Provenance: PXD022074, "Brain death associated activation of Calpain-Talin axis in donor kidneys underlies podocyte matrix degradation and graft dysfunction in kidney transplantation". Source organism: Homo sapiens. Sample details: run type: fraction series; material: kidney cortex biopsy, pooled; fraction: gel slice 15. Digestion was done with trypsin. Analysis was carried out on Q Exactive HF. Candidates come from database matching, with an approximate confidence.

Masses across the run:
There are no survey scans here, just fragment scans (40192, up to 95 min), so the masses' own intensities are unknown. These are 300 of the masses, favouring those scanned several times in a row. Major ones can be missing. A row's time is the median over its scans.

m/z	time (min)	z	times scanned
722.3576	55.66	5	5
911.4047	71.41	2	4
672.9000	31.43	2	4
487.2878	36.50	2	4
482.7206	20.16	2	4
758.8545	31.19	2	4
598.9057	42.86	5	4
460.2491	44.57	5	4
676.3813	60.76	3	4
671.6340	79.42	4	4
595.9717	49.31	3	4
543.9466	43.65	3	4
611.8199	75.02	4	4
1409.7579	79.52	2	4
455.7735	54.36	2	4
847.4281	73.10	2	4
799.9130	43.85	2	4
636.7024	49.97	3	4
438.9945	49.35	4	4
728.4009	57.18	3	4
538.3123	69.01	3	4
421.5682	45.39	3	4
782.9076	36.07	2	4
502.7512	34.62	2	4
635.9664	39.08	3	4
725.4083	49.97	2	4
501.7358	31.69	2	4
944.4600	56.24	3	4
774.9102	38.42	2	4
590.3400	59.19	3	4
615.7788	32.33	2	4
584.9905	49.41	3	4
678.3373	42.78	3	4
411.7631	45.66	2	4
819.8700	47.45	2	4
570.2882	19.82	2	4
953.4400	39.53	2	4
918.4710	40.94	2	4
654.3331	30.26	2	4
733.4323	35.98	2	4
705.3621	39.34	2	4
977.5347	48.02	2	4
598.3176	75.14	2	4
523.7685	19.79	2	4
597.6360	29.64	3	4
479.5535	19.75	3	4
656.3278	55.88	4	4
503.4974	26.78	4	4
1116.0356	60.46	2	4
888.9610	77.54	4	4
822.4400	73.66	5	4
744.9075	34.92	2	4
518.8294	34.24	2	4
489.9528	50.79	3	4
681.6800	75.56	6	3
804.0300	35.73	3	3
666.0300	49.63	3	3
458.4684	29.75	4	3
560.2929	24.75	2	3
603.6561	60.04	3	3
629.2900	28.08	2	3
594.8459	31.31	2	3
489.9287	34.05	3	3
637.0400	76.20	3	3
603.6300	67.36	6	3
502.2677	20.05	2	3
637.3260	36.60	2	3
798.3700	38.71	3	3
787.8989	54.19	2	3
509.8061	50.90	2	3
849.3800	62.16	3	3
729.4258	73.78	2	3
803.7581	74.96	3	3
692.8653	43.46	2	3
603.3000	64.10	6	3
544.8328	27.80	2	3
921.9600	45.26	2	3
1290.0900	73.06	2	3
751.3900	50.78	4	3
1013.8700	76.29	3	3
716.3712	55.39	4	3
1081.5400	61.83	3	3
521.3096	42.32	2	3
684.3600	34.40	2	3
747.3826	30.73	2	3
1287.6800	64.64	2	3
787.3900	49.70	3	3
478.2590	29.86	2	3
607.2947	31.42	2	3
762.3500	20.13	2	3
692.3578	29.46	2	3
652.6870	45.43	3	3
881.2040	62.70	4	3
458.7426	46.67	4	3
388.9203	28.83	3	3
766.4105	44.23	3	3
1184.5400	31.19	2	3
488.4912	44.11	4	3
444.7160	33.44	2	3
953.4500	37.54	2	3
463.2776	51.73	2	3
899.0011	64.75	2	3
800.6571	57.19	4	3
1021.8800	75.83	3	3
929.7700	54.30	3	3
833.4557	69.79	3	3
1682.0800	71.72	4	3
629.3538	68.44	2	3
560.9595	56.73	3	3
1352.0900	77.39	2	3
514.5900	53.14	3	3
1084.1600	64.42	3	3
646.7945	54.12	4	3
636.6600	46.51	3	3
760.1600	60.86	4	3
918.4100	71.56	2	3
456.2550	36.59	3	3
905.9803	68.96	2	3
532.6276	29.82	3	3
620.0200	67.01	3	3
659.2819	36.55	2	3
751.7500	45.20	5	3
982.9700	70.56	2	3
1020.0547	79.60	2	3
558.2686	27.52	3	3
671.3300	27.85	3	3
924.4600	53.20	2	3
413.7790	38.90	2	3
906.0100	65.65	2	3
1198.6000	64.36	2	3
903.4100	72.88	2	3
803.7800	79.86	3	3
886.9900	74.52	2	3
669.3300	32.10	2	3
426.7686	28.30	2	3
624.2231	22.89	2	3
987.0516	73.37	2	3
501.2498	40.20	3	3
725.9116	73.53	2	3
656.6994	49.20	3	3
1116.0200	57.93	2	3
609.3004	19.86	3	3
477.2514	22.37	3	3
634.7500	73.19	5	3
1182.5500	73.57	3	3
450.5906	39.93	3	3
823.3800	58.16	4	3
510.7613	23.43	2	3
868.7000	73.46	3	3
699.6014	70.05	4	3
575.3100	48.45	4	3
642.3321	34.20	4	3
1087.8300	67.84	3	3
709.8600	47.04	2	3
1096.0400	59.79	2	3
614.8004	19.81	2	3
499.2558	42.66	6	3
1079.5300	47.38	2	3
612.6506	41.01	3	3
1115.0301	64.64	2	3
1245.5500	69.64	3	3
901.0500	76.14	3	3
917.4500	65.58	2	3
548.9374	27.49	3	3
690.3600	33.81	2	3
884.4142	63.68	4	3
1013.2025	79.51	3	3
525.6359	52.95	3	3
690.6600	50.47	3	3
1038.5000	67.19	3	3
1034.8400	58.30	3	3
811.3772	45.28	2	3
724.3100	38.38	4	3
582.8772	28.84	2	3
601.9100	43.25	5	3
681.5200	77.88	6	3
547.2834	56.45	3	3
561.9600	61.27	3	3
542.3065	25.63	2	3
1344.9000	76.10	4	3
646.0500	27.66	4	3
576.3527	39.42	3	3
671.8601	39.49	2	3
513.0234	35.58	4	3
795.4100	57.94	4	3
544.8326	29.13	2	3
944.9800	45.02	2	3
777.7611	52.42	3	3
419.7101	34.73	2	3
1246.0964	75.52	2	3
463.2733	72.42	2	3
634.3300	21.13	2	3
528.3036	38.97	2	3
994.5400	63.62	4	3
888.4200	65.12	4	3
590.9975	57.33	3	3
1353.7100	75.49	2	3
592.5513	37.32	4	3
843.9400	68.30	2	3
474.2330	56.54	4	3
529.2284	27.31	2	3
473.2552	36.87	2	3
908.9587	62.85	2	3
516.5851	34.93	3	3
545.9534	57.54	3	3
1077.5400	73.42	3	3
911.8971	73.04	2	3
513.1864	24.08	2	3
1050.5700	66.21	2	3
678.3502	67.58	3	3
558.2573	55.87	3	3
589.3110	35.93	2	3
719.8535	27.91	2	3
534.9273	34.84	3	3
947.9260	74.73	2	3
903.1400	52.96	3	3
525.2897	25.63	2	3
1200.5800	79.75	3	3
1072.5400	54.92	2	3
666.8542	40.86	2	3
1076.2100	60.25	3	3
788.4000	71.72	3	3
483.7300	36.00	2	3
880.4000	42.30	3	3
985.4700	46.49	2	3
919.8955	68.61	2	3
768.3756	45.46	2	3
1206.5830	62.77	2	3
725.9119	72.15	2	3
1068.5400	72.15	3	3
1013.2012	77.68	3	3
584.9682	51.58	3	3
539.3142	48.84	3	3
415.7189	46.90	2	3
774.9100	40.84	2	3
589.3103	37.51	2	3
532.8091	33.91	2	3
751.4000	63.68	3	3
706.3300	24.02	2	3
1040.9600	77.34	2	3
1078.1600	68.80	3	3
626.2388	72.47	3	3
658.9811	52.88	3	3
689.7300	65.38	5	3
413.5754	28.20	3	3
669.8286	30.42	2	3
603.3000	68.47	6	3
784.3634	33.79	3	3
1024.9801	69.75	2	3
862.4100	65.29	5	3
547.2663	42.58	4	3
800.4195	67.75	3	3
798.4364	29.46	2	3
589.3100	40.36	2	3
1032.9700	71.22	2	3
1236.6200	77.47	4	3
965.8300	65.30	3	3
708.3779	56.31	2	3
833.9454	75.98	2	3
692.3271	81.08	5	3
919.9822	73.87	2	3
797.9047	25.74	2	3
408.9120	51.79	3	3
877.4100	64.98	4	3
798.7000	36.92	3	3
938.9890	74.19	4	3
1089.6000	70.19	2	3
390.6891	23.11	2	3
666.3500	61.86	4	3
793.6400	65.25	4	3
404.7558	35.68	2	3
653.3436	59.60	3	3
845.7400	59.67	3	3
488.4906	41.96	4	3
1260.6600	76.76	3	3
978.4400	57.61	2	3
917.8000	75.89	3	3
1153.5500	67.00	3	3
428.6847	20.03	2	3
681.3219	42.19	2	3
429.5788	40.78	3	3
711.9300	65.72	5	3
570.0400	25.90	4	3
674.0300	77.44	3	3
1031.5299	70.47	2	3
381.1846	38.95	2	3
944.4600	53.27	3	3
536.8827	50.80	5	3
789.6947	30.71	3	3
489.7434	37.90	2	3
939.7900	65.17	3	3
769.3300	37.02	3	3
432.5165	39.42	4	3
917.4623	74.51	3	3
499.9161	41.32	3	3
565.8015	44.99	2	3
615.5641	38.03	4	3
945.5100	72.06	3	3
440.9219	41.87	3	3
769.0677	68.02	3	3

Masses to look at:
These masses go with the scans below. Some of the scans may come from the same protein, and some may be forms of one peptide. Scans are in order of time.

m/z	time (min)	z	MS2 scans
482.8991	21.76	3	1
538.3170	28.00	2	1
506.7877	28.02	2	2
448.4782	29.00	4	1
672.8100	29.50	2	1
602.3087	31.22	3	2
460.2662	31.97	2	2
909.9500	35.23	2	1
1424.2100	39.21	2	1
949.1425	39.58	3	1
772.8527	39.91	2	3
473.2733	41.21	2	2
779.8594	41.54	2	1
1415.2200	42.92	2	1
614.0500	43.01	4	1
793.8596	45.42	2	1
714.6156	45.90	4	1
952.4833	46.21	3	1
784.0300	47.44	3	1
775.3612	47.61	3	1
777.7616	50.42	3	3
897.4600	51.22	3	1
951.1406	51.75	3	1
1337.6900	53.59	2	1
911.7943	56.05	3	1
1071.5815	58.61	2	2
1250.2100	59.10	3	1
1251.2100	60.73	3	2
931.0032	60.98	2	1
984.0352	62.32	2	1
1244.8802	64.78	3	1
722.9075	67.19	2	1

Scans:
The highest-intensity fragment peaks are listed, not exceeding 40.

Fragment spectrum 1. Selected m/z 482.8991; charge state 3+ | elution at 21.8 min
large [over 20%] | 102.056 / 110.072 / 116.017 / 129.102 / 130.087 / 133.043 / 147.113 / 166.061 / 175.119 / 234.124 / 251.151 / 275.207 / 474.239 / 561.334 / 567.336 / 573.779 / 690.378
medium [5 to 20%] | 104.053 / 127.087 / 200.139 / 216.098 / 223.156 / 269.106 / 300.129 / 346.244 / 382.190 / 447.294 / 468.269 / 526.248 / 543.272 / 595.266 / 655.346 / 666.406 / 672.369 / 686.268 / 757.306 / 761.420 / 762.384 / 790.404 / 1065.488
Labelled peaks:
- 147.113: y1
- 275.207: y2
- 346.244: y3
- 447.294: y4
- 561.334: y5
- 690.378: y6
- 761.420: y7
- 1065.488: y10
- 251.151: b2
- 382.190: b3
- 526.248: b5
- 686.268: b6
- 757.306: b7
- 129.102: y1-H2O
- 130.087: y1-NH3
- 672.369: y6-H2O
- 223.156: a2
- 200.139: internal AK
- 216.098: internal NT
- 269.106: internal HM
- 102.056: imm E
- 104.053: imm M
- 110.072: imm H
- 133.043: imm C(cam)
Peptide: IHMGSC(cam)AENTAKK
ID confidence: 0.99
Alternatives: none
From: Acetyl-CoA acetyltransferase, mitochondrial (ACAT1, P24752)

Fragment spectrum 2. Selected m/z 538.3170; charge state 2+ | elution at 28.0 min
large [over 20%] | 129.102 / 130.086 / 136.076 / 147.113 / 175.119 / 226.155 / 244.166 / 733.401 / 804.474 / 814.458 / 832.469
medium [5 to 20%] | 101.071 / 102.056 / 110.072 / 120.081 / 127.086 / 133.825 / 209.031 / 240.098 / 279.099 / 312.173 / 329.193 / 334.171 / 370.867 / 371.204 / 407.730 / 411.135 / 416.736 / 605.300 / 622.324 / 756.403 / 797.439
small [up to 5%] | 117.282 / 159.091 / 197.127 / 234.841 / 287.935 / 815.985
Labelled peaks:
- 147.113: y1
- 244.166: y2
- 371.204: b3
- 605.300: b5
- 733.401: b6
- 832.469: b7
- 416.736: b7 2+
- 129.102: y1-H2O
- 130.086: y1-NH3
- 226.155: y2-H2O
- 814.458: b7-H2O
- 407.730: b7-H2O 2+
- 804.474: a7
- 197.127: internal VP
- 120.081: imm F
Peptide: RVDFSKVPK
ID confidence: 0.99
Alternatives: none
From: Acetyl-CoA acetyltransferase, mitochondrial (ACAT1, P24752)

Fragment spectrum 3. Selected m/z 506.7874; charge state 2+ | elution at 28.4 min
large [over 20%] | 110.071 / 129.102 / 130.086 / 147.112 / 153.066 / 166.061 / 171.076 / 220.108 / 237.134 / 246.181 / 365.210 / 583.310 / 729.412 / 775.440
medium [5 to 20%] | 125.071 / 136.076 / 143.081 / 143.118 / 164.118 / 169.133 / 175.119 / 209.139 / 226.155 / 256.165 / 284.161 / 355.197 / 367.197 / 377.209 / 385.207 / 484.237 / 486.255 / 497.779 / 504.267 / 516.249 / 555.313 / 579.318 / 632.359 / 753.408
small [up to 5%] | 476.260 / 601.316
Labelled peaks:
- 147.112: y1
- 246.181: y2
- 504.267: y4
- 632.359: y5
- 729.412: y6
- 365.210: y6 2+
- 171.076: b2
- 284.161: b3
- 129.102: y1-H2O
- 130.086: y1-NH3
- 486.255: y4-H2O
- 153.066: b2-H2O
- 143.081: a2
- 256.165: a3
- 497.779: precursor-H2O 2+
- 226.155: internal PK
- 355.197: internal PKE
- 484.237: internal PKEE
- 583.310: internal PKEEV
Peptide: (ac)-AGIPKEEVK
ID confidence: 0.85
Alternatives: none
From: Acetyl-CoA acetyltransferase, mitochondrial (ACAT1, P24752)

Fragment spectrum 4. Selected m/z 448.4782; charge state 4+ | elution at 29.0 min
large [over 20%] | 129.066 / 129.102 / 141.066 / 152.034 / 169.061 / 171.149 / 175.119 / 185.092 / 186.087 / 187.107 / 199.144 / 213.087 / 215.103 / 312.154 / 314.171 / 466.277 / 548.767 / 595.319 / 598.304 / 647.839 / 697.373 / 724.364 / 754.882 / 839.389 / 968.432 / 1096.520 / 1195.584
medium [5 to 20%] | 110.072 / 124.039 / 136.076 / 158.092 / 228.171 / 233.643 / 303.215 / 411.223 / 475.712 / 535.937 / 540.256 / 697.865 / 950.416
Labelled peaks:
- 175.119: y1
- 303.215: y2
- 466.277: y3
- 233.643: y3 2+
- 595.319: y4
- 724.364: y5
- 839.389: y6
- 968.432: y7
- 1096.520: y8
- 548.767: y8 2+
- 1195.584: y9
- 598.304: y9 2+
- 647.839: y10 2+
- 697.373: y11 2+
- 754.882: y12 2+
- 535.937: y13 3+
- 186.087: b2
- 950.416: y7-H2O
- 475.712: y7-H2O 2+
- 540.256: y8-NH3 2+
- 169.061: b2-NH3
- 158.092: a2
- 171.149: internal VV-CO
- 185.092: internal PD-CO
- 187.107: internal DV-CO
- 199.144: internal VV
- 213.087: internal PD
- 215.103: internal DV
- 228.171: internal VK
- 312.154: internal PDV
- 314.171: internal DVV
- 411.223: internal PDVV
- 136.076: imm Y
Peptide: GQPDVVVKEDEEYKR
ID confidence: 0.99
Alternatives: none
From: Acetyl-CoA acetyltransferase, mitochondrial (ACAT1, P24752)

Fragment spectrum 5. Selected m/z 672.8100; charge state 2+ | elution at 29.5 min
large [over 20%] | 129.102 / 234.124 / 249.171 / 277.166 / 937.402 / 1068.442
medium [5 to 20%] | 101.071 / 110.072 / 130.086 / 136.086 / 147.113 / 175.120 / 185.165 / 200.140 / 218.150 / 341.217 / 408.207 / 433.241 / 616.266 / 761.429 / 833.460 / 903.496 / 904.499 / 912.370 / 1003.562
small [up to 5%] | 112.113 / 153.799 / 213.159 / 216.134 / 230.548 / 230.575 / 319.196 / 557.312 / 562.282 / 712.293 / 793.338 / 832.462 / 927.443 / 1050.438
Labelled peaks:
- 147.113: y1
- 218.150: y2
- 319.196: y3
- 433.241: y4
- 562.282: y5
- 793.338: y7
- 937.402: y9
- 1068.442: y10
- 277.166: b2
- 408.207: b3
- 712.293: b6
- 912.370: b8
- 129.102: y1-H2O
- 130.086: y1-NH3
- 200.140: y2-H2O
- 1050.438: y10-H2O
- 112.113: a1
- 249.171: a2
- 110.072: imm H
Peptide: (+26)-IHMGSC(cam)AENTAK
ID confidence: 0.60
Alternatives: none
From: Acetyl-CoA acetyltransferase, mitochondrial (ACAT1, P24752), if the peptide is right

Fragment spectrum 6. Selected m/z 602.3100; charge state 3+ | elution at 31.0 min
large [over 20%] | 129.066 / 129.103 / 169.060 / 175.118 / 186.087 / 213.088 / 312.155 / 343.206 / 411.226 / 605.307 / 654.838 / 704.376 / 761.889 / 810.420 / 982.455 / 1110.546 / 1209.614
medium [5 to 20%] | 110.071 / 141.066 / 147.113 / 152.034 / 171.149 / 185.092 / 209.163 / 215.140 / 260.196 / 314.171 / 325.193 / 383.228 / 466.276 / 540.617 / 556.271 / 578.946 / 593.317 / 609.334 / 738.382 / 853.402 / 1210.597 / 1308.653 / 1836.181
Against scan 4, the neutral mass is about 14.02 Da heavier. The peaks in common include scan 4's b2, y1 and y3. Moved by the same mass: that scan's y4 to 609.334, y5 to 738.382, y6 to 853.402, y7 to 982.455, y8 to 1110.546.
Labelled peaks:
- 175.118: y1
- 466.276: y3
- 609.334: y4
- 738.382: y5
- 853.402: y6
- 982.455: y7
- 1110.546: y8
- 1209.614: y9
- 605.307: y9 2+
- 1308.653: y10
- 654.838: y10 2+
- 704.376: y11 2+
- 761.889: y12 2+
- 810.420: y13 2+
- 186.087: b2
- 169.060: b2-NH3
- 185.092: internal PD-CO
- 213.088: internal PD
- 312.155: internal PDV
- 314.171: internal DVV
- 411.226: internal PDVV
Peptide: GQPDVVVKEDEE(me)YKR
ID confidence: 0.85
Alternatives: none
From: Acetyl-CoA acetyltransferase, mitochondrial (ACAT1, P24752)

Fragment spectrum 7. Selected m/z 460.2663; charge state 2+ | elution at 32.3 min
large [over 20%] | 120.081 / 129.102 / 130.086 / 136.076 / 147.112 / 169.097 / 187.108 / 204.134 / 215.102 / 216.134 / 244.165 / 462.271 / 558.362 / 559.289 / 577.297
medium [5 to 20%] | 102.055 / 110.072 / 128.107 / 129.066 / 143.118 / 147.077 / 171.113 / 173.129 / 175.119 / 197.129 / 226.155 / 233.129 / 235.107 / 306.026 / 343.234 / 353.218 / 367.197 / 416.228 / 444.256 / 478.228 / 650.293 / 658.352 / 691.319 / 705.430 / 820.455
Against scan 2, this peptide measures about 156.10 Da lighter. Recurring here: scan 2's y1 and y2. Shifted by that mass: scan 2's b3 to 215.102 (b2 here), b6 to 577.297 (b5 here).
Labelled peaks:
- 147.112: y1
- 244.165: y2
- 343.234: y3
- 558.362: y5
- 705.430: y6
- 353.218: y6 2+
- 820.455: y7
- 215.102: b2
- 577.297: b5
- 129.102: y1-H2O
- 130.086: y1-NH3
- 226.155: y2-H2O
- 559.289: b5-H2O
- 658.352: b6-H2O
- 187.108: a2
- 197.129: internal VP
- 216.134: internal SK
- 235.107: internal FS
- 462.271: internal FSKV
- 478.228: internal DFSK
- 120.081: imm F
Peptide: VDFSKVPK
ID confidence: 0.99
Alternatives: none
From: Acetyl-CoA acetyltransferase, mitochondrial (ACAT1, P24752)

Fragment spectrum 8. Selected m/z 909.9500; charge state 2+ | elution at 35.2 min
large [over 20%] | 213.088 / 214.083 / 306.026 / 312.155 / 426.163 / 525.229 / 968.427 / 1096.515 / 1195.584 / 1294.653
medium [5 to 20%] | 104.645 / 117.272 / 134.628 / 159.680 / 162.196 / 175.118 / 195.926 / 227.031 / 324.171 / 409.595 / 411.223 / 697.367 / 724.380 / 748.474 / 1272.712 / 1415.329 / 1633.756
Against scan 4, this peptide measures about 28.00 Da heavier. Recurring here: scan 4's y1, y7, y8, y9 and y11 2+. Moved by the same mass: that scan's b2 to 214.083.
Labelled peaks:
- 175.118: y1
- 968.427: y7
- 1096.515: y8
- 1195.584: y9
- 1294.653: y10
- 697.367: y11 2+
- 214.083: b2
- 426.163: b4
- 525.229: b5
- 213.088: internal PD
- 312.155: internal PDV
- 411.223: internal PDVV
Peptide: (fo)-GQPDVVVKEDEEYKR
ID confidence: 0.80
Alternatives: none
From: Acetyl-CoA acetyltransferase, mitochondrial (ACAT1, P24752), if the peptide is right

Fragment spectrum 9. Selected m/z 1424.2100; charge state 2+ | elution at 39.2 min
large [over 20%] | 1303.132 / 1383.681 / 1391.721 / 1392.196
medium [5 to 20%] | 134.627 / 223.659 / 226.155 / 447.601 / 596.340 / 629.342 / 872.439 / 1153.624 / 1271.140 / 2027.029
Labelled peaks:
- 629.342: y6
- 872.439: y9
- 1383.681: y14
- 596.340: b6
Peptide: AGIPKEEVKEAYM(ox)GNVLQGGEGQAPTR isolated at M+2
ID confidence: 0.30
Alternatives: AGIPKEEVKEAYM(ox)GN(deam)VLQGGEGQAPTR isolated at M+1 - 0.20; AGIPKEEVKEAYM(ox)GNVLQ(deam)GGEGQAPTR isolated at M+1 - 0.05
From: Acetyl-CoA acetyltransferase, mitochondrial (ACAT1, P24752), if the peptide is right

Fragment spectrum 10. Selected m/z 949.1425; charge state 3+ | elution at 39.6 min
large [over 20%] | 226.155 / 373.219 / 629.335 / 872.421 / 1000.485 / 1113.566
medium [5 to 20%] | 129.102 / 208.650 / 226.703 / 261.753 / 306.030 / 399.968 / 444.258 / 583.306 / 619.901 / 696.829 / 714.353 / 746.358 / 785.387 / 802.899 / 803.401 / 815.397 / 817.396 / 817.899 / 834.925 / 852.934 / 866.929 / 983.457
Labelled peaks:
- 373.219: y3
- 444.258: y4
- 629.335: y6
- 815.397: y8
- 872.421: y9
- 1000.485: y10
- 1113.566: y11
- 817.396: b15 2+
- 866.929: b16 2+
- 983.457: y10-NH3
- 226.155: internal PK
- 583.306: internal PKEEV
- 817.899: b15 2+ 13C
Peptide: AGIPKEEVKEAYM(ox)GNVLQGGEGQAPTR
ID confidence: 0.90
Alternatives: none
From: Acetyl-CoA acetyltransferase, mitochondrial (ACAT1, P24752)

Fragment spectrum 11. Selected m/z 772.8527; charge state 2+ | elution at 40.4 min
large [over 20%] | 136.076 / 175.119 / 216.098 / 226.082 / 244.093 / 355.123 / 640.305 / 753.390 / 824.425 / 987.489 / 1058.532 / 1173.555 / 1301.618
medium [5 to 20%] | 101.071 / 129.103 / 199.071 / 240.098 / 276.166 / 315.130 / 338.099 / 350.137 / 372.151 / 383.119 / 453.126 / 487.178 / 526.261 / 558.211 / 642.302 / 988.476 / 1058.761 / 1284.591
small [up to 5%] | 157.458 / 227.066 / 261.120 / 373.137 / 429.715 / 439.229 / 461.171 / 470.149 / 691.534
Labelled peaks:
- 175.119: y1
- 276.166: y2
- 439.229: y3
- 526.261: y4
- 640.305: y5
- 753.390: y6
- 824.425: y7
- 987.489: y8
- 1058.532: y9
- 1173.555: y10
- 1301.618: y11
- 244.093: b2
- 372.151: b3
- 487.178: b4
- 558.211: b5
- 1284.591: y11-NH3
- 642.302: y11-H2O 2+
- 226.082: b2-H2O
- 227.066: b2-NH3
- 355.123: b3-NH3
- 470.149: b4-NH3
- 216.098: a2
- 315.130: internal QDA
- 350.137: internal DAY
- 373.137: internal EQD
- 101.071: imm Q
- 136.076: imm Y
Peptide: NEQDAYAINSYTR
ID confidence: 0.99
Alternatives: none
From: Acetyl-CoA acetyltransferase, mitochondrial (ACAT1, P24752)

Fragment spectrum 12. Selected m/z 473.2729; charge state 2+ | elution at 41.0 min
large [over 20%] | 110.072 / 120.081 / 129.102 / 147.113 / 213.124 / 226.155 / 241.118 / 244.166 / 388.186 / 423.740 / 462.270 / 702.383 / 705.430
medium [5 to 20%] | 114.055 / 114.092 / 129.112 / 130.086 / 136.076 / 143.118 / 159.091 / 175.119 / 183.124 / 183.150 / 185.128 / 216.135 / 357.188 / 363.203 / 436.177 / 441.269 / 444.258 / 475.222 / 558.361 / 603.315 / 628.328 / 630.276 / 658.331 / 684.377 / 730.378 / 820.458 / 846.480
Relative to scan 7, the neutral mass is about 26.01 Da heavier. Shared peaks include that scan's y1, y2, y5, y6 and y7. Shifted by that mass: scan 7's b2 to 241.118, b5 to 603.315.
Labelled peaks:
- 147.113: y1
- 244.166: y2
- 558.361: y5
- 705.430: y6
- 820.458: y7
- 241.118: b2
- 388.186: b3
- 475.222: b4
- 603.315: b5
- 702.383: b6
- 129.102: y1-H2O
- 130.086: y1-NH3
- 226.155: y2-H2O
- 684.377: b6-H2O
- 213.124: a2
- 216.135: internal SK
- 363.203: internal FSK
- 462.270: internal FSKV
- 120.081: imm F
Peptide: (+26)-VDFSKVPK
ID confidence: 0.85
Alternatives: none
From: Acetyl-CoA acetyltransferase, mitochondrial (ACAT1, P24752)

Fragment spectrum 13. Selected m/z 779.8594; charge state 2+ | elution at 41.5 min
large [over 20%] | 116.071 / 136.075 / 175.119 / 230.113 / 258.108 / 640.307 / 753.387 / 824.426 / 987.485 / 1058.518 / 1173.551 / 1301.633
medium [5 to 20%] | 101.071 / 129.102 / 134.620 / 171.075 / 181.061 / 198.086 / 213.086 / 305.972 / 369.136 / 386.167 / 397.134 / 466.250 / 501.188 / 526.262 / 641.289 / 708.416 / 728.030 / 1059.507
Against scan 11, this peptide measures about 14.01 Da heavier. Shared peaks include scan 11's y1, y4, y5, y6, y7, y8, y9 and y10. Shifted by that mass: that scan's b2 to 258.108, b3 to 386.167, b4 to 501.188.
Labelled peaks:
- 175.119: y1
- 526.262: y4
- 640.307: y5
- 753.387: y6
- 824.426: y7
- 987.485: y8
- 1058.518: y9
- 1173.551: y10
- 258.108: b2
- 386.167: b3
- 501.188: b4
- 369.136: b3-NH3
- 230.113: a2
- 101.071: imm Q
- 136.075: imm Y
Peptide: NE(me)QDAYAINSYTR
ID confidence: 0.90
Alternatives: none
From: Acetyl-CoA acetyltransferase, mitochondrial (ACAT1, P24752)

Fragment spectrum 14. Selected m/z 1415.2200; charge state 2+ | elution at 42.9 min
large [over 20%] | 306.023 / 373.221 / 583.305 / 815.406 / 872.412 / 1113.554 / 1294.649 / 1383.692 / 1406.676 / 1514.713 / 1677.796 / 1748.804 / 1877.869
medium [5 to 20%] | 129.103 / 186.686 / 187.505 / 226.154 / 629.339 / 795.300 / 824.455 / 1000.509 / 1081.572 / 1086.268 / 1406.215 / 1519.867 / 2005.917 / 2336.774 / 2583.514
Compared with scan 10, this peptide measures about 15.98 Da lighter. The peaks in common include scan 10's y3, y6, y8, y9 and y11.
Labelled peaks:
- 373.221: y3
- 629.339: y6
- 815.406: y8
- 872.412: y9
- 1113.554: y11
- 1383.692: y14
- 1514.713: y15
- 1677.796: y16
- 1748.804: y17
- 1877.869: y18
- 1294.649: y24 2+
- 824.455: b8
- 1081.572: b10
- 1406.215: precursor-H2O 2+
- 1406.676: precursor-NH3 2+
- 226.154: internal PK
- 583.305: internal PKEEV
Peptide: AGIPKEEVKEAYMGNVLQGGEGQAPTR
ID confidence: 0.90
Alternatives: none
From: Acetyl-CoA acetyltransferase, mitochondrial (ACAT1, P24752)

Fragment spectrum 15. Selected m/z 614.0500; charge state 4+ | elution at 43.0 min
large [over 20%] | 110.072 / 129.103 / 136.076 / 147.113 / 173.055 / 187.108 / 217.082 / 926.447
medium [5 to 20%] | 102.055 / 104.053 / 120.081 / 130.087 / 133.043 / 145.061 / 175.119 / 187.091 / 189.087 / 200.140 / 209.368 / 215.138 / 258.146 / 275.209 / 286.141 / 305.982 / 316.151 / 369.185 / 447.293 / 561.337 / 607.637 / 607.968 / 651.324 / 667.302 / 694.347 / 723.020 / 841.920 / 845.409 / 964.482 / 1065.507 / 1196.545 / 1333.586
Labelled peaks:
- 147.113: y1
- 275.209: y2
- 447.293: y4
- 561.337: y5
- 1065.507: y10
- 1196.545: y11
- 1333.586: y12
- 667.302: y12 2+
- 926.447: y16 2+
- 723.020: y19 3+
- 173.055: b2
- 286.141: b3
- 694.347: b12 2+
- 129.103: y1-H2O
- 130.087: y1-NH3
- 145.061: a2
- 258.146: a3
- 189.087: internal TD-CO
- 200.140: internal AK
- 215.138: internal LT
- 217.082: internal TD
- 316.151: internal TDV
- 102.055: imm E
- 104.053: imm M
- 110.072: imm H
- 133.043: imm C(cam)
- 136.076: imm Y
Peptide: DGLTDVYNKIHMGSC(cam)AENTAKK isolated at M+1
ID confidence: 0.85
Alternatives: none
From: Acetyl-CoA acetyltransferase, mitochondrial (ACAT1, P24752)

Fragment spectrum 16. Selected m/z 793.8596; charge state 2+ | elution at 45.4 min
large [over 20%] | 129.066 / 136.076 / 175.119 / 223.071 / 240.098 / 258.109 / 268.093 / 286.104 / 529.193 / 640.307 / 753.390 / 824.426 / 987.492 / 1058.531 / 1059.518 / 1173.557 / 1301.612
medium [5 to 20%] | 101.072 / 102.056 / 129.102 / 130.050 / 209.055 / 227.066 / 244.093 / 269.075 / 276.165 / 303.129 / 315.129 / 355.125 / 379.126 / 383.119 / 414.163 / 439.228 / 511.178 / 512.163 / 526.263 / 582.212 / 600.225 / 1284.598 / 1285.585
Labelled peaks:
- 175.119: y1
- 276.165: y2
- 439.228: y3
- 526.263: y4
- 640.307: y5
- 753.390: y6
- 824.426: y7
- 987.492: y8
- 1058.531: y9
- 1173.557: y10
- 1301.612: y11
- 286.104: b2
- 414.163: b3
- 529.193: b4
- 600.225: b5
- 1284.598: y11-NH3
- 268.093: b2-H2O
- 269.075: b2-NH3
- 511.178: b4-H2O
- 512.163: b4-NH3
- 582.212: b5-H2O
- 129.066: a1
- 258.109: a2
- 244.093: internal QD
- 315.129: internal QDA
- 101.072: imm Q
- 102.056: imm E
- 136.076: imm Y
Peptide: (ac)-NEQDAYAINSYTR
ID confidence: 0.35
Alternatives: none
From: Acetyl-CoA acetyltransferase, mitochondrial (ACAT1, P24752), if the peptide is right

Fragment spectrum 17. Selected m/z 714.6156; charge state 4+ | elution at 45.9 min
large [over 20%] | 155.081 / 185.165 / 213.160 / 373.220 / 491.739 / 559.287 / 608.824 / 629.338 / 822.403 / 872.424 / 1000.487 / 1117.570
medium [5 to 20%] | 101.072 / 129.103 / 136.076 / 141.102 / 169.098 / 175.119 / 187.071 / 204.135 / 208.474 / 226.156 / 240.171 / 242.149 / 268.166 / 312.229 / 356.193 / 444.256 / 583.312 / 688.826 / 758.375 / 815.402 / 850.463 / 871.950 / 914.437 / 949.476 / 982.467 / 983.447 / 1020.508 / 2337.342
Against scan 14, the neutral mass is about 26.01 Da heavier. Shared peaks include scan 14's y3, y6, y8 and y9. Shifted by that mass: scan 14's b8 to 850.463.
Labelled peaks:
- 175.119: y1
- 373.220: y3
- 444.256: y4
- 629.338: y6
- 758.375: y7
- 815.402: y8
- 872.424: y9
- 1000.487: y10
- 155.081: b2
- 268.166: b3
- 850.463: b8
- 822.403: b15 2+
- 871.950: b16 2+
- 356.193: y3-NH3
- 982.467: y10-H2O
- 983.447: y10-NH3
- 491.739: y10-H2O 2+
- 240.171: a3
- 141.102: internal AP-CO
- 169.098: internal AP
- 185.165: internal VL-CO
- 187.071: internal GE
- 213.160: internal VL
- 226.156: internal PK
- 242.149: internal LQ
- 583.312: internal PKEEV
- 101.072: imm Q
- 136.076: imm Y
Peptide: (+26)-AGIPKEEVKEAYMGNVLQGGEGQAPTR
ID confidence: 0.85
Alternatives: none
From: Acetyl-CoA acetyltransferase, mitochondrial (ACAT1, P24752)

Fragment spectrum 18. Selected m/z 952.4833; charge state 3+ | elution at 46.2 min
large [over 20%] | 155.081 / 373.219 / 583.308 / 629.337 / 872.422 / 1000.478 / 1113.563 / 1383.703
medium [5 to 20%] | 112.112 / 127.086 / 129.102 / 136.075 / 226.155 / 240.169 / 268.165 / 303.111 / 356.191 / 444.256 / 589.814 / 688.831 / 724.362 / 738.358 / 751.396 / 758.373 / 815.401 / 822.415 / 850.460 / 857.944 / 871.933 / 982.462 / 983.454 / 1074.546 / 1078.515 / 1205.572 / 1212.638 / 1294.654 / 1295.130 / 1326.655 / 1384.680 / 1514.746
The same neutral mass as scan 17, at another charge and at about the same time. Recurring here: that scan's b16 2+, y3, y4, y6, y7, y8, y9 and y10.
Labelled peaks:
- 373.219: y3
- 444.256: y4
- 629.337: y6
- 758.373: y7
- 815.401: y8
- 872.422: y9
- 1000.478: y10
- 1113.563: y11
- 1212.638: y12
- 1326.655: y13
- 1383.703: y14
- 1514.746: y15
- 1294.654: y24 2+
- 155.081: b2
- 268.165: b3
- 751.396: b7
- 850.460: b8
- 589.814: b11 2+
- 822.415: b15 2+
- 871.933: b16 2+
- 356.191: y3-NH3
- 982.462: y10-H2O
- 983.454: y10-NH3
- 127.086: a2
- 240.169: a3
- 226.155: internal PK
- 303.111: internal MGN
- 583.308: internal PKEEV
- 136.075: imm Y
Peptide: (+26)-AGIPKEEVKEAYMGNVLQGGEGQAPTR
ID confidence: 0.90
Alternatives: none
From: Acetyl-CoA acetyltransferase, mitochondrial (ACAT1, P24752)

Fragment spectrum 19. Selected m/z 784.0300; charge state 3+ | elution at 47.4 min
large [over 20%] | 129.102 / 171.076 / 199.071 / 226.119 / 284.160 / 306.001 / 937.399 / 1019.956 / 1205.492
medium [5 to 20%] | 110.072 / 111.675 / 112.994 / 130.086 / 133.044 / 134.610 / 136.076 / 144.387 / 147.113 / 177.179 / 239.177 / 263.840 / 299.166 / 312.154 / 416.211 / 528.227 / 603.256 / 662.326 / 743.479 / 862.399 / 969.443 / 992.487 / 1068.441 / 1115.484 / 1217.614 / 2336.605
Labelled peaks:
- 147.113: y1
- 937.399: y9
- 1068.441: y10
- 1205.492: y11
- 603.256: y11 2+
- 862.399: y15 2+
- 969.443: y17 2+
- 1019.956: y18 2+
- 199.071: b2
- 312.154: b3
- 528.227: b5
- 129.102: y1-H2O
- 130.086: y1-NH3
- 416.211: y4-NH3
- 171.076: a2
- 284.160: a3
- 110.072: imm H
- 133.044: imm C(cam)
- 136.076: imm Y
Peptide: (+26)-DGLTDVYNKIHMGSC(cam)AENTAK
ID confidence: 0.35
Alternatives: none
From: Acetyl-CoA acetyltransferase, mitochondrial (ACAT1, P24752), if the peptide is right

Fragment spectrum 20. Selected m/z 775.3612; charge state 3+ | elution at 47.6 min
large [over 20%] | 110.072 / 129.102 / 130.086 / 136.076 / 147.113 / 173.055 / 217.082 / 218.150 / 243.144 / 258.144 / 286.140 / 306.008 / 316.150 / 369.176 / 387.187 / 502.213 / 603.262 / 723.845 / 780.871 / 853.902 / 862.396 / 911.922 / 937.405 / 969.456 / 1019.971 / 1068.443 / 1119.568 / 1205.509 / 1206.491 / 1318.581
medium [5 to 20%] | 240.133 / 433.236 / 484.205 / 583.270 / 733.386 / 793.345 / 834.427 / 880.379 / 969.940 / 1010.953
Labelled peaks:
- 147.113: y1
- 218.150: y2
- 433.236: y4
- 793.345: y7
- 880.379: y8
- 937.405: y9
- 1068.443: y10
- 1205.509: y11
- 603.262: y11 2+
- 1318.581: y12
- 723.845: y13 2+
- 780.871: y14 2+
- 862.396: y15 2+
- 911.922: y16 2+
- 969.456: y17 2+
- 1019.971: y18 2+
- 173.055: b2
- 286.140: b3
- 387.187: b4
- 502.213: b5
- 1119.568: b10
- 129.102: y1-H2O
- 130.086: y1-NH3
- 1010.953: y18-H2O 2+
- 369.176: b4-H2O
- 484.205: b5-H2O
- 583.270: b6-H2O
- 258.144: a3
- 217.082: internal TD
- 243.144: internal NK
- 316.150: internal TDV
- 110.072: imm H
- 136.076: imm Y
Peptide: DGLTDVYNKIHMGSC(cam)AENTAK
ID confidence: 0.99
Alternatives: none
From: Acetyl-CoA acetyltransferase, mitochondrial (ACAT1, P24752)

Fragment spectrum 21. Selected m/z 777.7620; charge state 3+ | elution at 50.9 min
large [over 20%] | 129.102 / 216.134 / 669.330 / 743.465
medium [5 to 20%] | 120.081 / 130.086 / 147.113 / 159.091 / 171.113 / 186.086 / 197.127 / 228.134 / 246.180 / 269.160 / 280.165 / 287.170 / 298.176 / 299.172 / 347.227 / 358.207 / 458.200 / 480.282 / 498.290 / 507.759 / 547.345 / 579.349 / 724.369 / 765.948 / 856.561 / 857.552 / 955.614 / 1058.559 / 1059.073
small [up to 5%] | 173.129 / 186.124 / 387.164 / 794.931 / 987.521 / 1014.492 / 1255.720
Labelled peaks:
- 147.113: y1
- 246.180: y2
- 347.227: y3
- 547.345: y5
- 743.465: y7
- 856.561: y8
- 955.614: y9
- 1255.720: y12
- 765.948: y14 2+
- 987.521: y18 2+
- 1058.559: y20 2+
- 216.134: b2
- 287.170: b3
- 358.207: b4
- 129.102: y1-H2O
- 130.086: y1-NH3
- 269.160: b3-H2O
- 186.124: internal GK
- 197.127: internal PV
- 280.165: internal PVT-H2O
- 298.176: internal PVT
- 387.164: internal AWE
- 458.200: internal AAWE
- 498.290: internal PVTVT
- 120.081: imm F
- 159.091: imm W
Peptide: SKAAWEAGKFGNEVIPVTVTVK
ID confidence: 0.99
Alternatives: none
From: Acetyl-CoA acetyltransferase, mitochondrial (ACAT1, P24752)

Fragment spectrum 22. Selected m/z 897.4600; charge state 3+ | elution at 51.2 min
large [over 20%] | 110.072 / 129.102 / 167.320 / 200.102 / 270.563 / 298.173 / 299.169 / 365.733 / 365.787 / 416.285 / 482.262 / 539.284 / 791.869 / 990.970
Labelled peaks:
- 791.869: y14 2+
- 990.970: y18 2+
- 200.102: b2
- 299.169: b3
- 129.102: y1-H2O
- 298.173: internal PIS
Peptide: QAVLGAGLPISTPC(cam)TTINKVC(cam)ASGM(ox)K
ID confidence: 0.60
Alternatives: none
From: Acetyl-CoA acetyltransferase, mitochondrial (ACAT1, P24752), if the peptide is right

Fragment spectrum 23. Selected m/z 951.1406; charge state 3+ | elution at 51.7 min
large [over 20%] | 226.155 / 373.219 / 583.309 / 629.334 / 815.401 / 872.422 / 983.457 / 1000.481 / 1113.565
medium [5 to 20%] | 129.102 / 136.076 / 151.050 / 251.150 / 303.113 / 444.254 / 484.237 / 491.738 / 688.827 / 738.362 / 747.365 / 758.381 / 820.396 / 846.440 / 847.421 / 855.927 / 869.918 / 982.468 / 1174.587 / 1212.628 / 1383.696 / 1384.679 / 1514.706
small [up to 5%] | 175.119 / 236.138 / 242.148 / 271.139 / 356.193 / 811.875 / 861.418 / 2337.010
Relative to scan 14, the neutral mass is about 21.97 Da heavier. The peaks in common include that scan's y3, y6, y8, y9, y11 and y14. Moved by the same mass: scan 14's b8 to 846.440.
Labelled peaks:
- 175.119: y1
- 373.219: y3
- 444.254: y4
- 629.334: y6
- 758.381: y7
- 815.401: y8
- 872.422: y9
- 1000.481: y10
- 1113.565: y11
- 1212.628: y12
- 1383.696: y14
- 242.148: b3
- 747.365: b7
- 846.440: b8
- 1174.587: b11
- 820.396: b15 2+
- 869.918: b16 2+
- 356.193: y3-NH3
- 982.468: y10-H2O
- 983.457: y10-NH3
- 491.738: y10-H2O 2+
- 811.875: b15-NH3 2+
- 861.418: b16-NH3 2+
- 226.155: internal PK
- 271.139: internal GNV
- 303.113: internal MGN
- 136.076: imm Y
Peptide: AGIPKEEVKEAYMGNVLQGGEGQAPTR plus a sodium ion in place of a proton (+21.982 Da), site not determined
ID confidence: 0.90
Alternatives: none
From: Acetyl-CoA acetyltransferase, mitochondrial (ACAT1, P24752)

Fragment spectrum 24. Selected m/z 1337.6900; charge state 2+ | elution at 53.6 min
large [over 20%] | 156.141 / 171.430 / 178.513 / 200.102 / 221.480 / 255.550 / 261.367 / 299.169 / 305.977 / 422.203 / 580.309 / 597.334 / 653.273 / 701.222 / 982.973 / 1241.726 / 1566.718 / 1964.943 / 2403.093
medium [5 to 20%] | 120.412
Labelled peaks:
- 422.203: y4
- 653.273: y6
- 1566.718: y14
- 1964.943: y18
- 982.973: y18 2+
- 200.102: b2
- 299.169: b3
- 597.334: b7
- 580.309: b7-NH3
Peptide: QAVLGAGLPISTPC(cam)TTINKVC(cam)ASGMK
ID confidence: 0.90
Alternatives: none
From: Acetyl-CoA acetyltransferase, mitochondrial (ACAT1, P24752)

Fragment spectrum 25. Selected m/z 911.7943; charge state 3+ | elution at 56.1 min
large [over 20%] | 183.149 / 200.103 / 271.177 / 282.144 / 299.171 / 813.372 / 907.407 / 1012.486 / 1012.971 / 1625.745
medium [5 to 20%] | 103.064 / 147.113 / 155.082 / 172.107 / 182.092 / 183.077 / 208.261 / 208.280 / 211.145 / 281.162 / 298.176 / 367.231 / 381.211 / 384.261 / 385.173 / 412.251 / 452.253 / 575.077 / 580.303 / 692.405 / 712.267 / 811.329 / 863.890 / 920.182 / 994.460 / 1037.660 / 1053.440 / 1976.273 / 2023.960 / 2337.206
Labelled peaks: none
Peptide: not identified

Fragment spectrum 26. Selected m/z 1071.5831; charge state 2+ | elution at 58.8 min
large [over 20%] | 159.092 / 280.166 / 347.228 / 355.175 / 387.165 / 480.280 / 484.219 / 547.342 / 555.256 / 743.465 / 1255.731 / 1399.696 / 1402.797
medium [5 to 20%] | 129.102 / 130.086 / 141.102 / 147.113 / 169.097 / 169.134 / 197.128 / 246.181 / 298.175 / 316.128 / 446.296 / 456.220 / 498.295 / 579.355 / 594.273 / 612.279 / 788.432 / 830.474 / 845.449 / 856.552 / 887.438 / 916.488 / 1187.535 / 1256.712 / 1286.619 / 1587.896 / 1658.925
Compared with scan 21, the neutral mass is about 189.11 Da lighter. The peaks in common include scan 21's y1, y2, y3, y5, y7, y8 and y12. Moved by the same mass: that scan's b4 to 169.097 (b2 here).
Labelled peaks:
- 147.113: y1
- 246.181: y2
- 347.228: y3
- 446.296: y4
- 547.342: y5
- 743.465: y7
- 856.552: y8
- 1255.731: y12
- 1402.797: y13
- 1587.896: y15
- 1658.925: y16
- 169.097: b2
- 355.175: b3
- 484.219: b4
- 555.256: b5
- 612.279: b6
- 887.438: b8
- 1187.535: b11
- 594.273: b11 2+
- 1286.619: b12
- 1399.696: b13
- 129.102: y1-H2O
- 130.086: y1-NH3
- 141.102: a2
- 456.220: a4
- 169.134: internal PV-CO
- 197.128: internal PV
- 280.166: internal PVT-H2O
- 298.175: internal PVT
- 316.128: internal WE
- 387.165: internal AWE
- 498.295: internal PVTVT
- 159.092: imm W
Peptide: (+26)-AAWEAGKFGNEVIPVTVTVK
ID confidence: 0.90
Alternatives: none
From: Acetyl-CoA acetyltransferase, mitochondrial (ACAT1, P24752)

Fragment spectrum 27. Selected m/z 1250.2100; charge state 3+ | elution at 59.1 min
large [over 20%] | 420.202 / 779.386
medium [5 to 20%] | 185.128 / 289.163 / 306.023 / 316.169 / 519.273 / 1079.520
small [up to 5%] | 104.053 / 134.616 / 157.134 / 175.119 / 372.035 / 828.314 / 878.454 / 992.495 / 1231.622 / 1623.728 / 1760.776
Labelled peaks:
- 175.119: y1
- 289.163: y2
- 420.202: y3
- 519.273: y4
- 779.386: y6
- 878.454: y7
- 992.495: y8
- 1079.520: y9
- 185.128: b2
- 316.169: b3
- 1623.728: y15-CH4SO
- 157.134: a2
- 104.053: imm M
Peptide: AIMMASQSLMC(cam)GHQDVMVAGGM(ox)ESMSNVPYVMNR
ID confidence: 0.35
Alternatives: AIMMASQSLMC(cam)GHQDVM(ox)VAGGMESMSNVPYVMNR - 0.25; AIMMASQSLMC(cam)GHQDVMVAGGMESM(ox)SNVPYVMNR - 0.15; AIMMASQSLM(ox)C(cam)GHQDVMVAGGMESMSNVPYVMNR - 0.05
From: Acetyl-CoA acetyltransferase, mitochondrial (ACAT1, P24752)

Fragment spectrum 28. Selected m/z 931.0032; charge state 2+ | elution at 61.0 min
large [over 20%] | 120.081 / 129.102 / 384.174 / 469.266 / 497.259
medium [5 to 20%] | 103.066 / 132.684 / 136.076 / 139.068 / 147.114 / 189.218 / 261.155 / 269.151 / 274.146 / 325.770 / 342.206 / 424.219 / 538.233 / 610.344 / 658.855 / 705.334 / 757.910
Labelled peaks:
- 147.114: y1
- 261.155: y2
- 424.219: y3
- 269.151: b2
- 384.174: b3
- 497.259: b4
- 610.344: b5
- 129.102: y1-H2O
- 469.266: a4
- 136.076: imm Y
Peptide: (+26)-LEDLIVKDGLTDVYNK
ID confidence: 0.40
Alternatives: none
From: Acetyl-CoA acetyltransferase, mitochondrial (ACAT1, P24752), if the peptide is right

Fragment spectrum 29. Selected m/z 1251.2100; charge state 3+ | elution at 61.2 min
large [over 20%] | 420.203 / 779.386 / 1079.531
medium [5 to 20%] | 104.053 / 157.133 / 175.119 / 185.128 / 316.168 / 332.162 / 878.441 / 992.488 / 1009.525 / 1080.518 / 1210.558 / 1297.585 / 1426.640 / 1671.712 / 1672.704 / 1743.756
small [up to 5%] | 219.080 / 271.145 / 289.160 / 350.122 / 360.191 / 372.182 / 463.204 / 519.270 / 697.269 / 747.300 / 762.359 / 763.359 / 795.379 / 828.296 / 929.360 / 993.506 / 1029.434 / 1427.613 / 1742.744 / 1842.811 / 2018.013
Labelled peaks:
- 175.119: y1
- 289.160: y2
- 420.203: y3
- 519.270: y4
- 779.386: y6
- 878.441: y7
- 992.488: y8
- 1079.531: y9
- 1210.558: y10
- 1297.585: y11
- 1426.640: y12
- 1671.712: y15
- 1742.744: y16
- 185.128: b2
- 316.168: b3
- 463.204: b4
- 762.359: y6-NH3
- 157.133: a2
- 219.080: internal M(ox)A
- 332.162: internal SLM
- 350.122: internal MM(ox)A
- 360.191: internal VPY
- 104.053: imm M
- 763.359: y6-NH3 13C
- 1672.704: y15 13C
- 1743.756: y16 13C
Peptide: AIMM(ox)ASQSLMC(cam)GHQDVMVAGGMESMSNVPYVMNR isolated at M+3
ID confidence: 0.35
Alternatives: AIM(ox)MASQSLMC(cam)GHQDVMVAGGMESMSNVPYVMNR isolated at M+3 - 0.30; AIM(ox)MASQSLMC(cam)GHQ(deam)DVMVAGGMESMSNVPYVMNR isolated at M+2 - 0.05; AIM(ox)MASQ(deam)SLMC(cam)GHQDVMVAGGMESMSNVPYVMNR isolated at M+2 - 0.05
From: Acetyl-CoA acetyltransferase, mitochondrial (ACAT1, P24752)

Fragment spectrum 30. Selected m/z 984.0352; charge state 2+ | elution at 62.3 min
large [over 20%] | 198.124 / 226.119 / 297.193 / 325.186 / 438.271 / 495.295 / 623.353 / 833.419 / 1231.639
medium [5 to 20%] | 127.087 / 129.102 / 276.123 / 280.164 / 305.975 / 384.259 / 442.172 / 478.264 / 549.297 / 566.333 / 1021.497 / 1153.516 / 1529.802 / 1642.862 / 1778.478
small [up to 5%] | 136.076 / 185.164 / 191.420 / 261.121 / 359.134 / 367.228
Labelled peaks:
- 833.419: y7
- 1021.497: y9
- 1231.639: y11
- 1529.802: y15
- 226.119: b2
- 325.186: b3
- 438.271: b4
- 495.295: b5
- 566.333: b6
- 623.353: b7
- 129.102: y1-H2O
- 478.264: b5-NH3
- 549.297: b6-NH3
- 127.087: a1
- 198.124: a2
- 297.193: a3
Peptide: (+26)-QAVLGAGLPISTPC(cam)TTINK
ID confidence: 0.90
Alternatives: none
From: Acetyl-CoA acetyltransferase, mitochondrial (ACAT1, P24752)

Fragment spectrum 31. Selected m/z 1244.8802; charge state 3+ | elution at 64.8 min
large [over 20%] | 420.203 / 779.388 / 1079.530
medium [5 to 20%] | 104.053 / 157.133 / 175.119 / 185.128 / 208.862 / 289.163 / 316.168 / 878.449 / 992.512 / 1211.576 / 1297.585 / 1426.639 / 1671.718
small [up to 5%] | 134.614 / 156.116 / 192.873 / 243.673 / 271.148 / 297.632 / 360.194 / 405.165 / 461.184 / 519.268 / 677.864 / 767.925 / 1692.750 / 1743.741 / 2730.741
Labelled peaks:
- 175.119: y1
- 289.163: y2
- 420.203: y3
- 519.268: y4
- 779.388: y6
- 878.449: y7
- 992.512: y8
- 1079.530: y9
- 1297.585: y11
- 1426.639: y12
- 1671.718: y15
- 185.128: b2
- 316.168: b3
- 1743.741: b16-NH3
- 157.133: a2
- 360.194: internal VPY
- 405.165: internal LMC(cam)
- 104.053: imm M
Peptide: AIMMASQSLMC(cam)GHQDVMVAGGMESMSNVPYVMNR
ID confidence: 0.90
Alternatives: none
From: Acetyl-CoA acetyltransferase, mitochondrial (ACAT1, P24752)

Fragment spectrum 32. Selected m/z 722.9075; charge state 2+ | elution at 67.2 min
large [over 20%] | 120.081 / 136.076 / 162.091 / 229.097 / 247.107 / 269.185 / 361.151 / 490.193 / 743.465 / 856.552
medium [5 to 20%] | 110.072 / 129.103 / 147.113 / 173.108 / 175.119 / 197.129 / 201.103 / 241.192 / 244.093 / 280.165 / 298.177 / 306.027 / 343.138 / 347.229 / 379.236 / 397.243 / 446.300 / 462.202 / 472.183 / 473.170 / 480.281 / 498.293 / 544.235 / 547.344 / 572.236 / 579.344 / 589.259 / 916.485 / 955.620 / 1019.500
Compared with scan 21, this peptide measures about 886.46 Da lighter. The peaks in common include scan 21's y1, y3, y5, y7, y8 and y9.
Labelled peaks:
- 147.113: y1
- 347.229: y3
- 446.300: y4
- 547.344: y5
- 743.465: y7
- 856.552: y8
- 955.620: y9
- 247.107: b2
- 361.151: b3
- 490.193: b4
- 589.259: b5
- 129.103: y1-H2O
- 229.097: b2-H2O
- 343.138: b3-H2O
- 472.183: b4-H2O
- 473.170: b4-NH3
- 572.236: b5-NH3
- 162.091: a1
- 462.202: a4
- 197.129: internal PV
- 244.093: internal NE
- 280.165: internal PVT-H2O
- 298.177: internal PVT
- 397.243: internal PVTV
- 498.293: internal PVTVT
- 120.081: imm F
Peptide: (ac)-FGNEVIPVTVTVK
ID confidence: 0.70
Alternatives: none
From: Acetyl-CoA acetyltransferase, mitochondrial (ACAT1, P24752), if the peptide is right

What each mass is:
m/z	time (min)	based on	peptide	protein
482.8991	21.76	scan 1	IHMGSC(cam)AENTAKK	ACAT1
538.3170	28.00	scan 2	RVDFSKVPK	ACAT1
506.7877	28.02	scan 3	(ac)-AGIPKEEVK	ACAT1
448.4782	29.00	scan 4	GQPDVVVKEDEEYKR	ACAT1
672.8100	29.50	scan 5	(+26)-IHMGSC(cam)AENTAK (uncertain)	ACAT1, if the peptide is right
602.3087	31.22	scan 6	GQPDVVVKEDEE(me)YKR	ACAT1
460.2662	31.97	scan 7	VDFSKVPK	ACAT1
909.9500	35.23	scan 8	(fo)-GQPDVVVKEDEEYKR (uncertain)	ACAT1, if the peptide is right
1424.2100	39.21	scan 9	AGIPKEEVKEAYM(ox)GNVLQGGEGQAPTR isolated at M+2 (only a guess)	ACAT1, if the peptide is right
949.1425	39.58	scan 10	AGIPKEEVKEAYM(ox)GNVLQGGEGQAPTR	ACAT1
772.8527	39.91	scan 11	NEQDAYAINSYTR	ACAT1
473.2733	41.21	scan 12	(+26)-VDFSKVPK	ACAT1
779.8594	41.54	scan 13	NE(me)QDAYAINSYTR	ACAT1
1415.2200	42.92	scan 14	AGIPKEEVKEAYMGNVLQGGEGQAPTR	ACAT1
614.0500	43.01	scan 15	DGLTDVYNKIHMGSC(cam)AENTAKK isolated at M+1	ACAT1
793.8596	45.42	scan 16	(ac)-NEQDAYAINSYTR (only a guess)	ACAT1, if the peptide is right
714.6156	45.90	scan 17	(+26)-AGIPKEEVKEAYMGNVLQGGEGQAPTR	ACAT1
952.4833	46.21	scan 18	(+26)-AGIPKEEVKEAYMGNVLQGGEGQAPTR	ACAT1
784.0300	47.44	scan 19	(+26)-DGLTDVYNKIHMGSC(cam)AENTAK (only a guess)	ACAT1, if the peptide is right
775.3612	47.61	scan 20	DGLTDVYNKIHMGSC(cam)AENTAK	ACAT1
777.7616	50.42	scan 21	SKAAWEAGKFGNEVIPVTVTVK	ACAT1
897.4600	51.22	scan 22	QAVLGAGLPISTPC(cam)TTINKVC(cam)ASGM(ox)K (uncertain)	ACAT1, if the peptide is right
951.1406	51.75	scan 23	AGIPKEEVKEAYMGNVLQGGEGQAPTR + a sodium ion in place of a proton (+21.982 Da) (site open)	ACAT1
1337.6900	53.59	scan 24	QAVLGAGLPISTPC(cam)TTINKVC(cam)ASGMK	ACAT1
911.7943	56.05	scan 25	unknown	-
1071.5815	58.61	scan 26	(+26)-AAWEAGKFGNEVIPVTVTVK	ACAT1
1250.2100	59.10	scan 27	AIMMASQSLMC(cam)GHQDVMVAGGM(ox)ESMSNVPYVMNR (site uncertain)	ACAT1
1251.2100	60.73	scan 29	AIMM(ox)ASQSLMC(cam)GHQDVMVAGGMESMSNVPYVMNR isolated at M+3 (modification uncertain)	ACAT1
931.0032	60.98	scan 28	(+26)-LEDLIVKDGLTDVYNK (only a guess)	ACAT1, if the peptide is right
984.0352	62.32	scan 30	(+26)-QAVLGAGLPISTPC(cam)TTINK	ACAT1
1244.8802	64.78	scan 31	AIMMASQSLMC(cam)GHQDVMVAGGMESMSNVPYVMNR	ACAT1
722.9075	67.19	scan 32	(ac)-FGNEVIPVTVTVK (uncertain)	ACAT1, if the peptide is right

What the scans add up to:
- Scans 1, 2, 3, 4, 6, 7, 10, 11, 12, 13, 14, 15, 17, 18, 20, 21, 23, 24, 26, 27, 29, 30 and 31: 14 peptides of Acetyl-CoA acetyltransferase, mitochondrial (ACAT1, P24752). These scans cover residues 79-165, 182-203 and 209-266 of its 427 residues. Scans 5, 8, 9, 16, 19, 22, 28 and 32 may belong here too.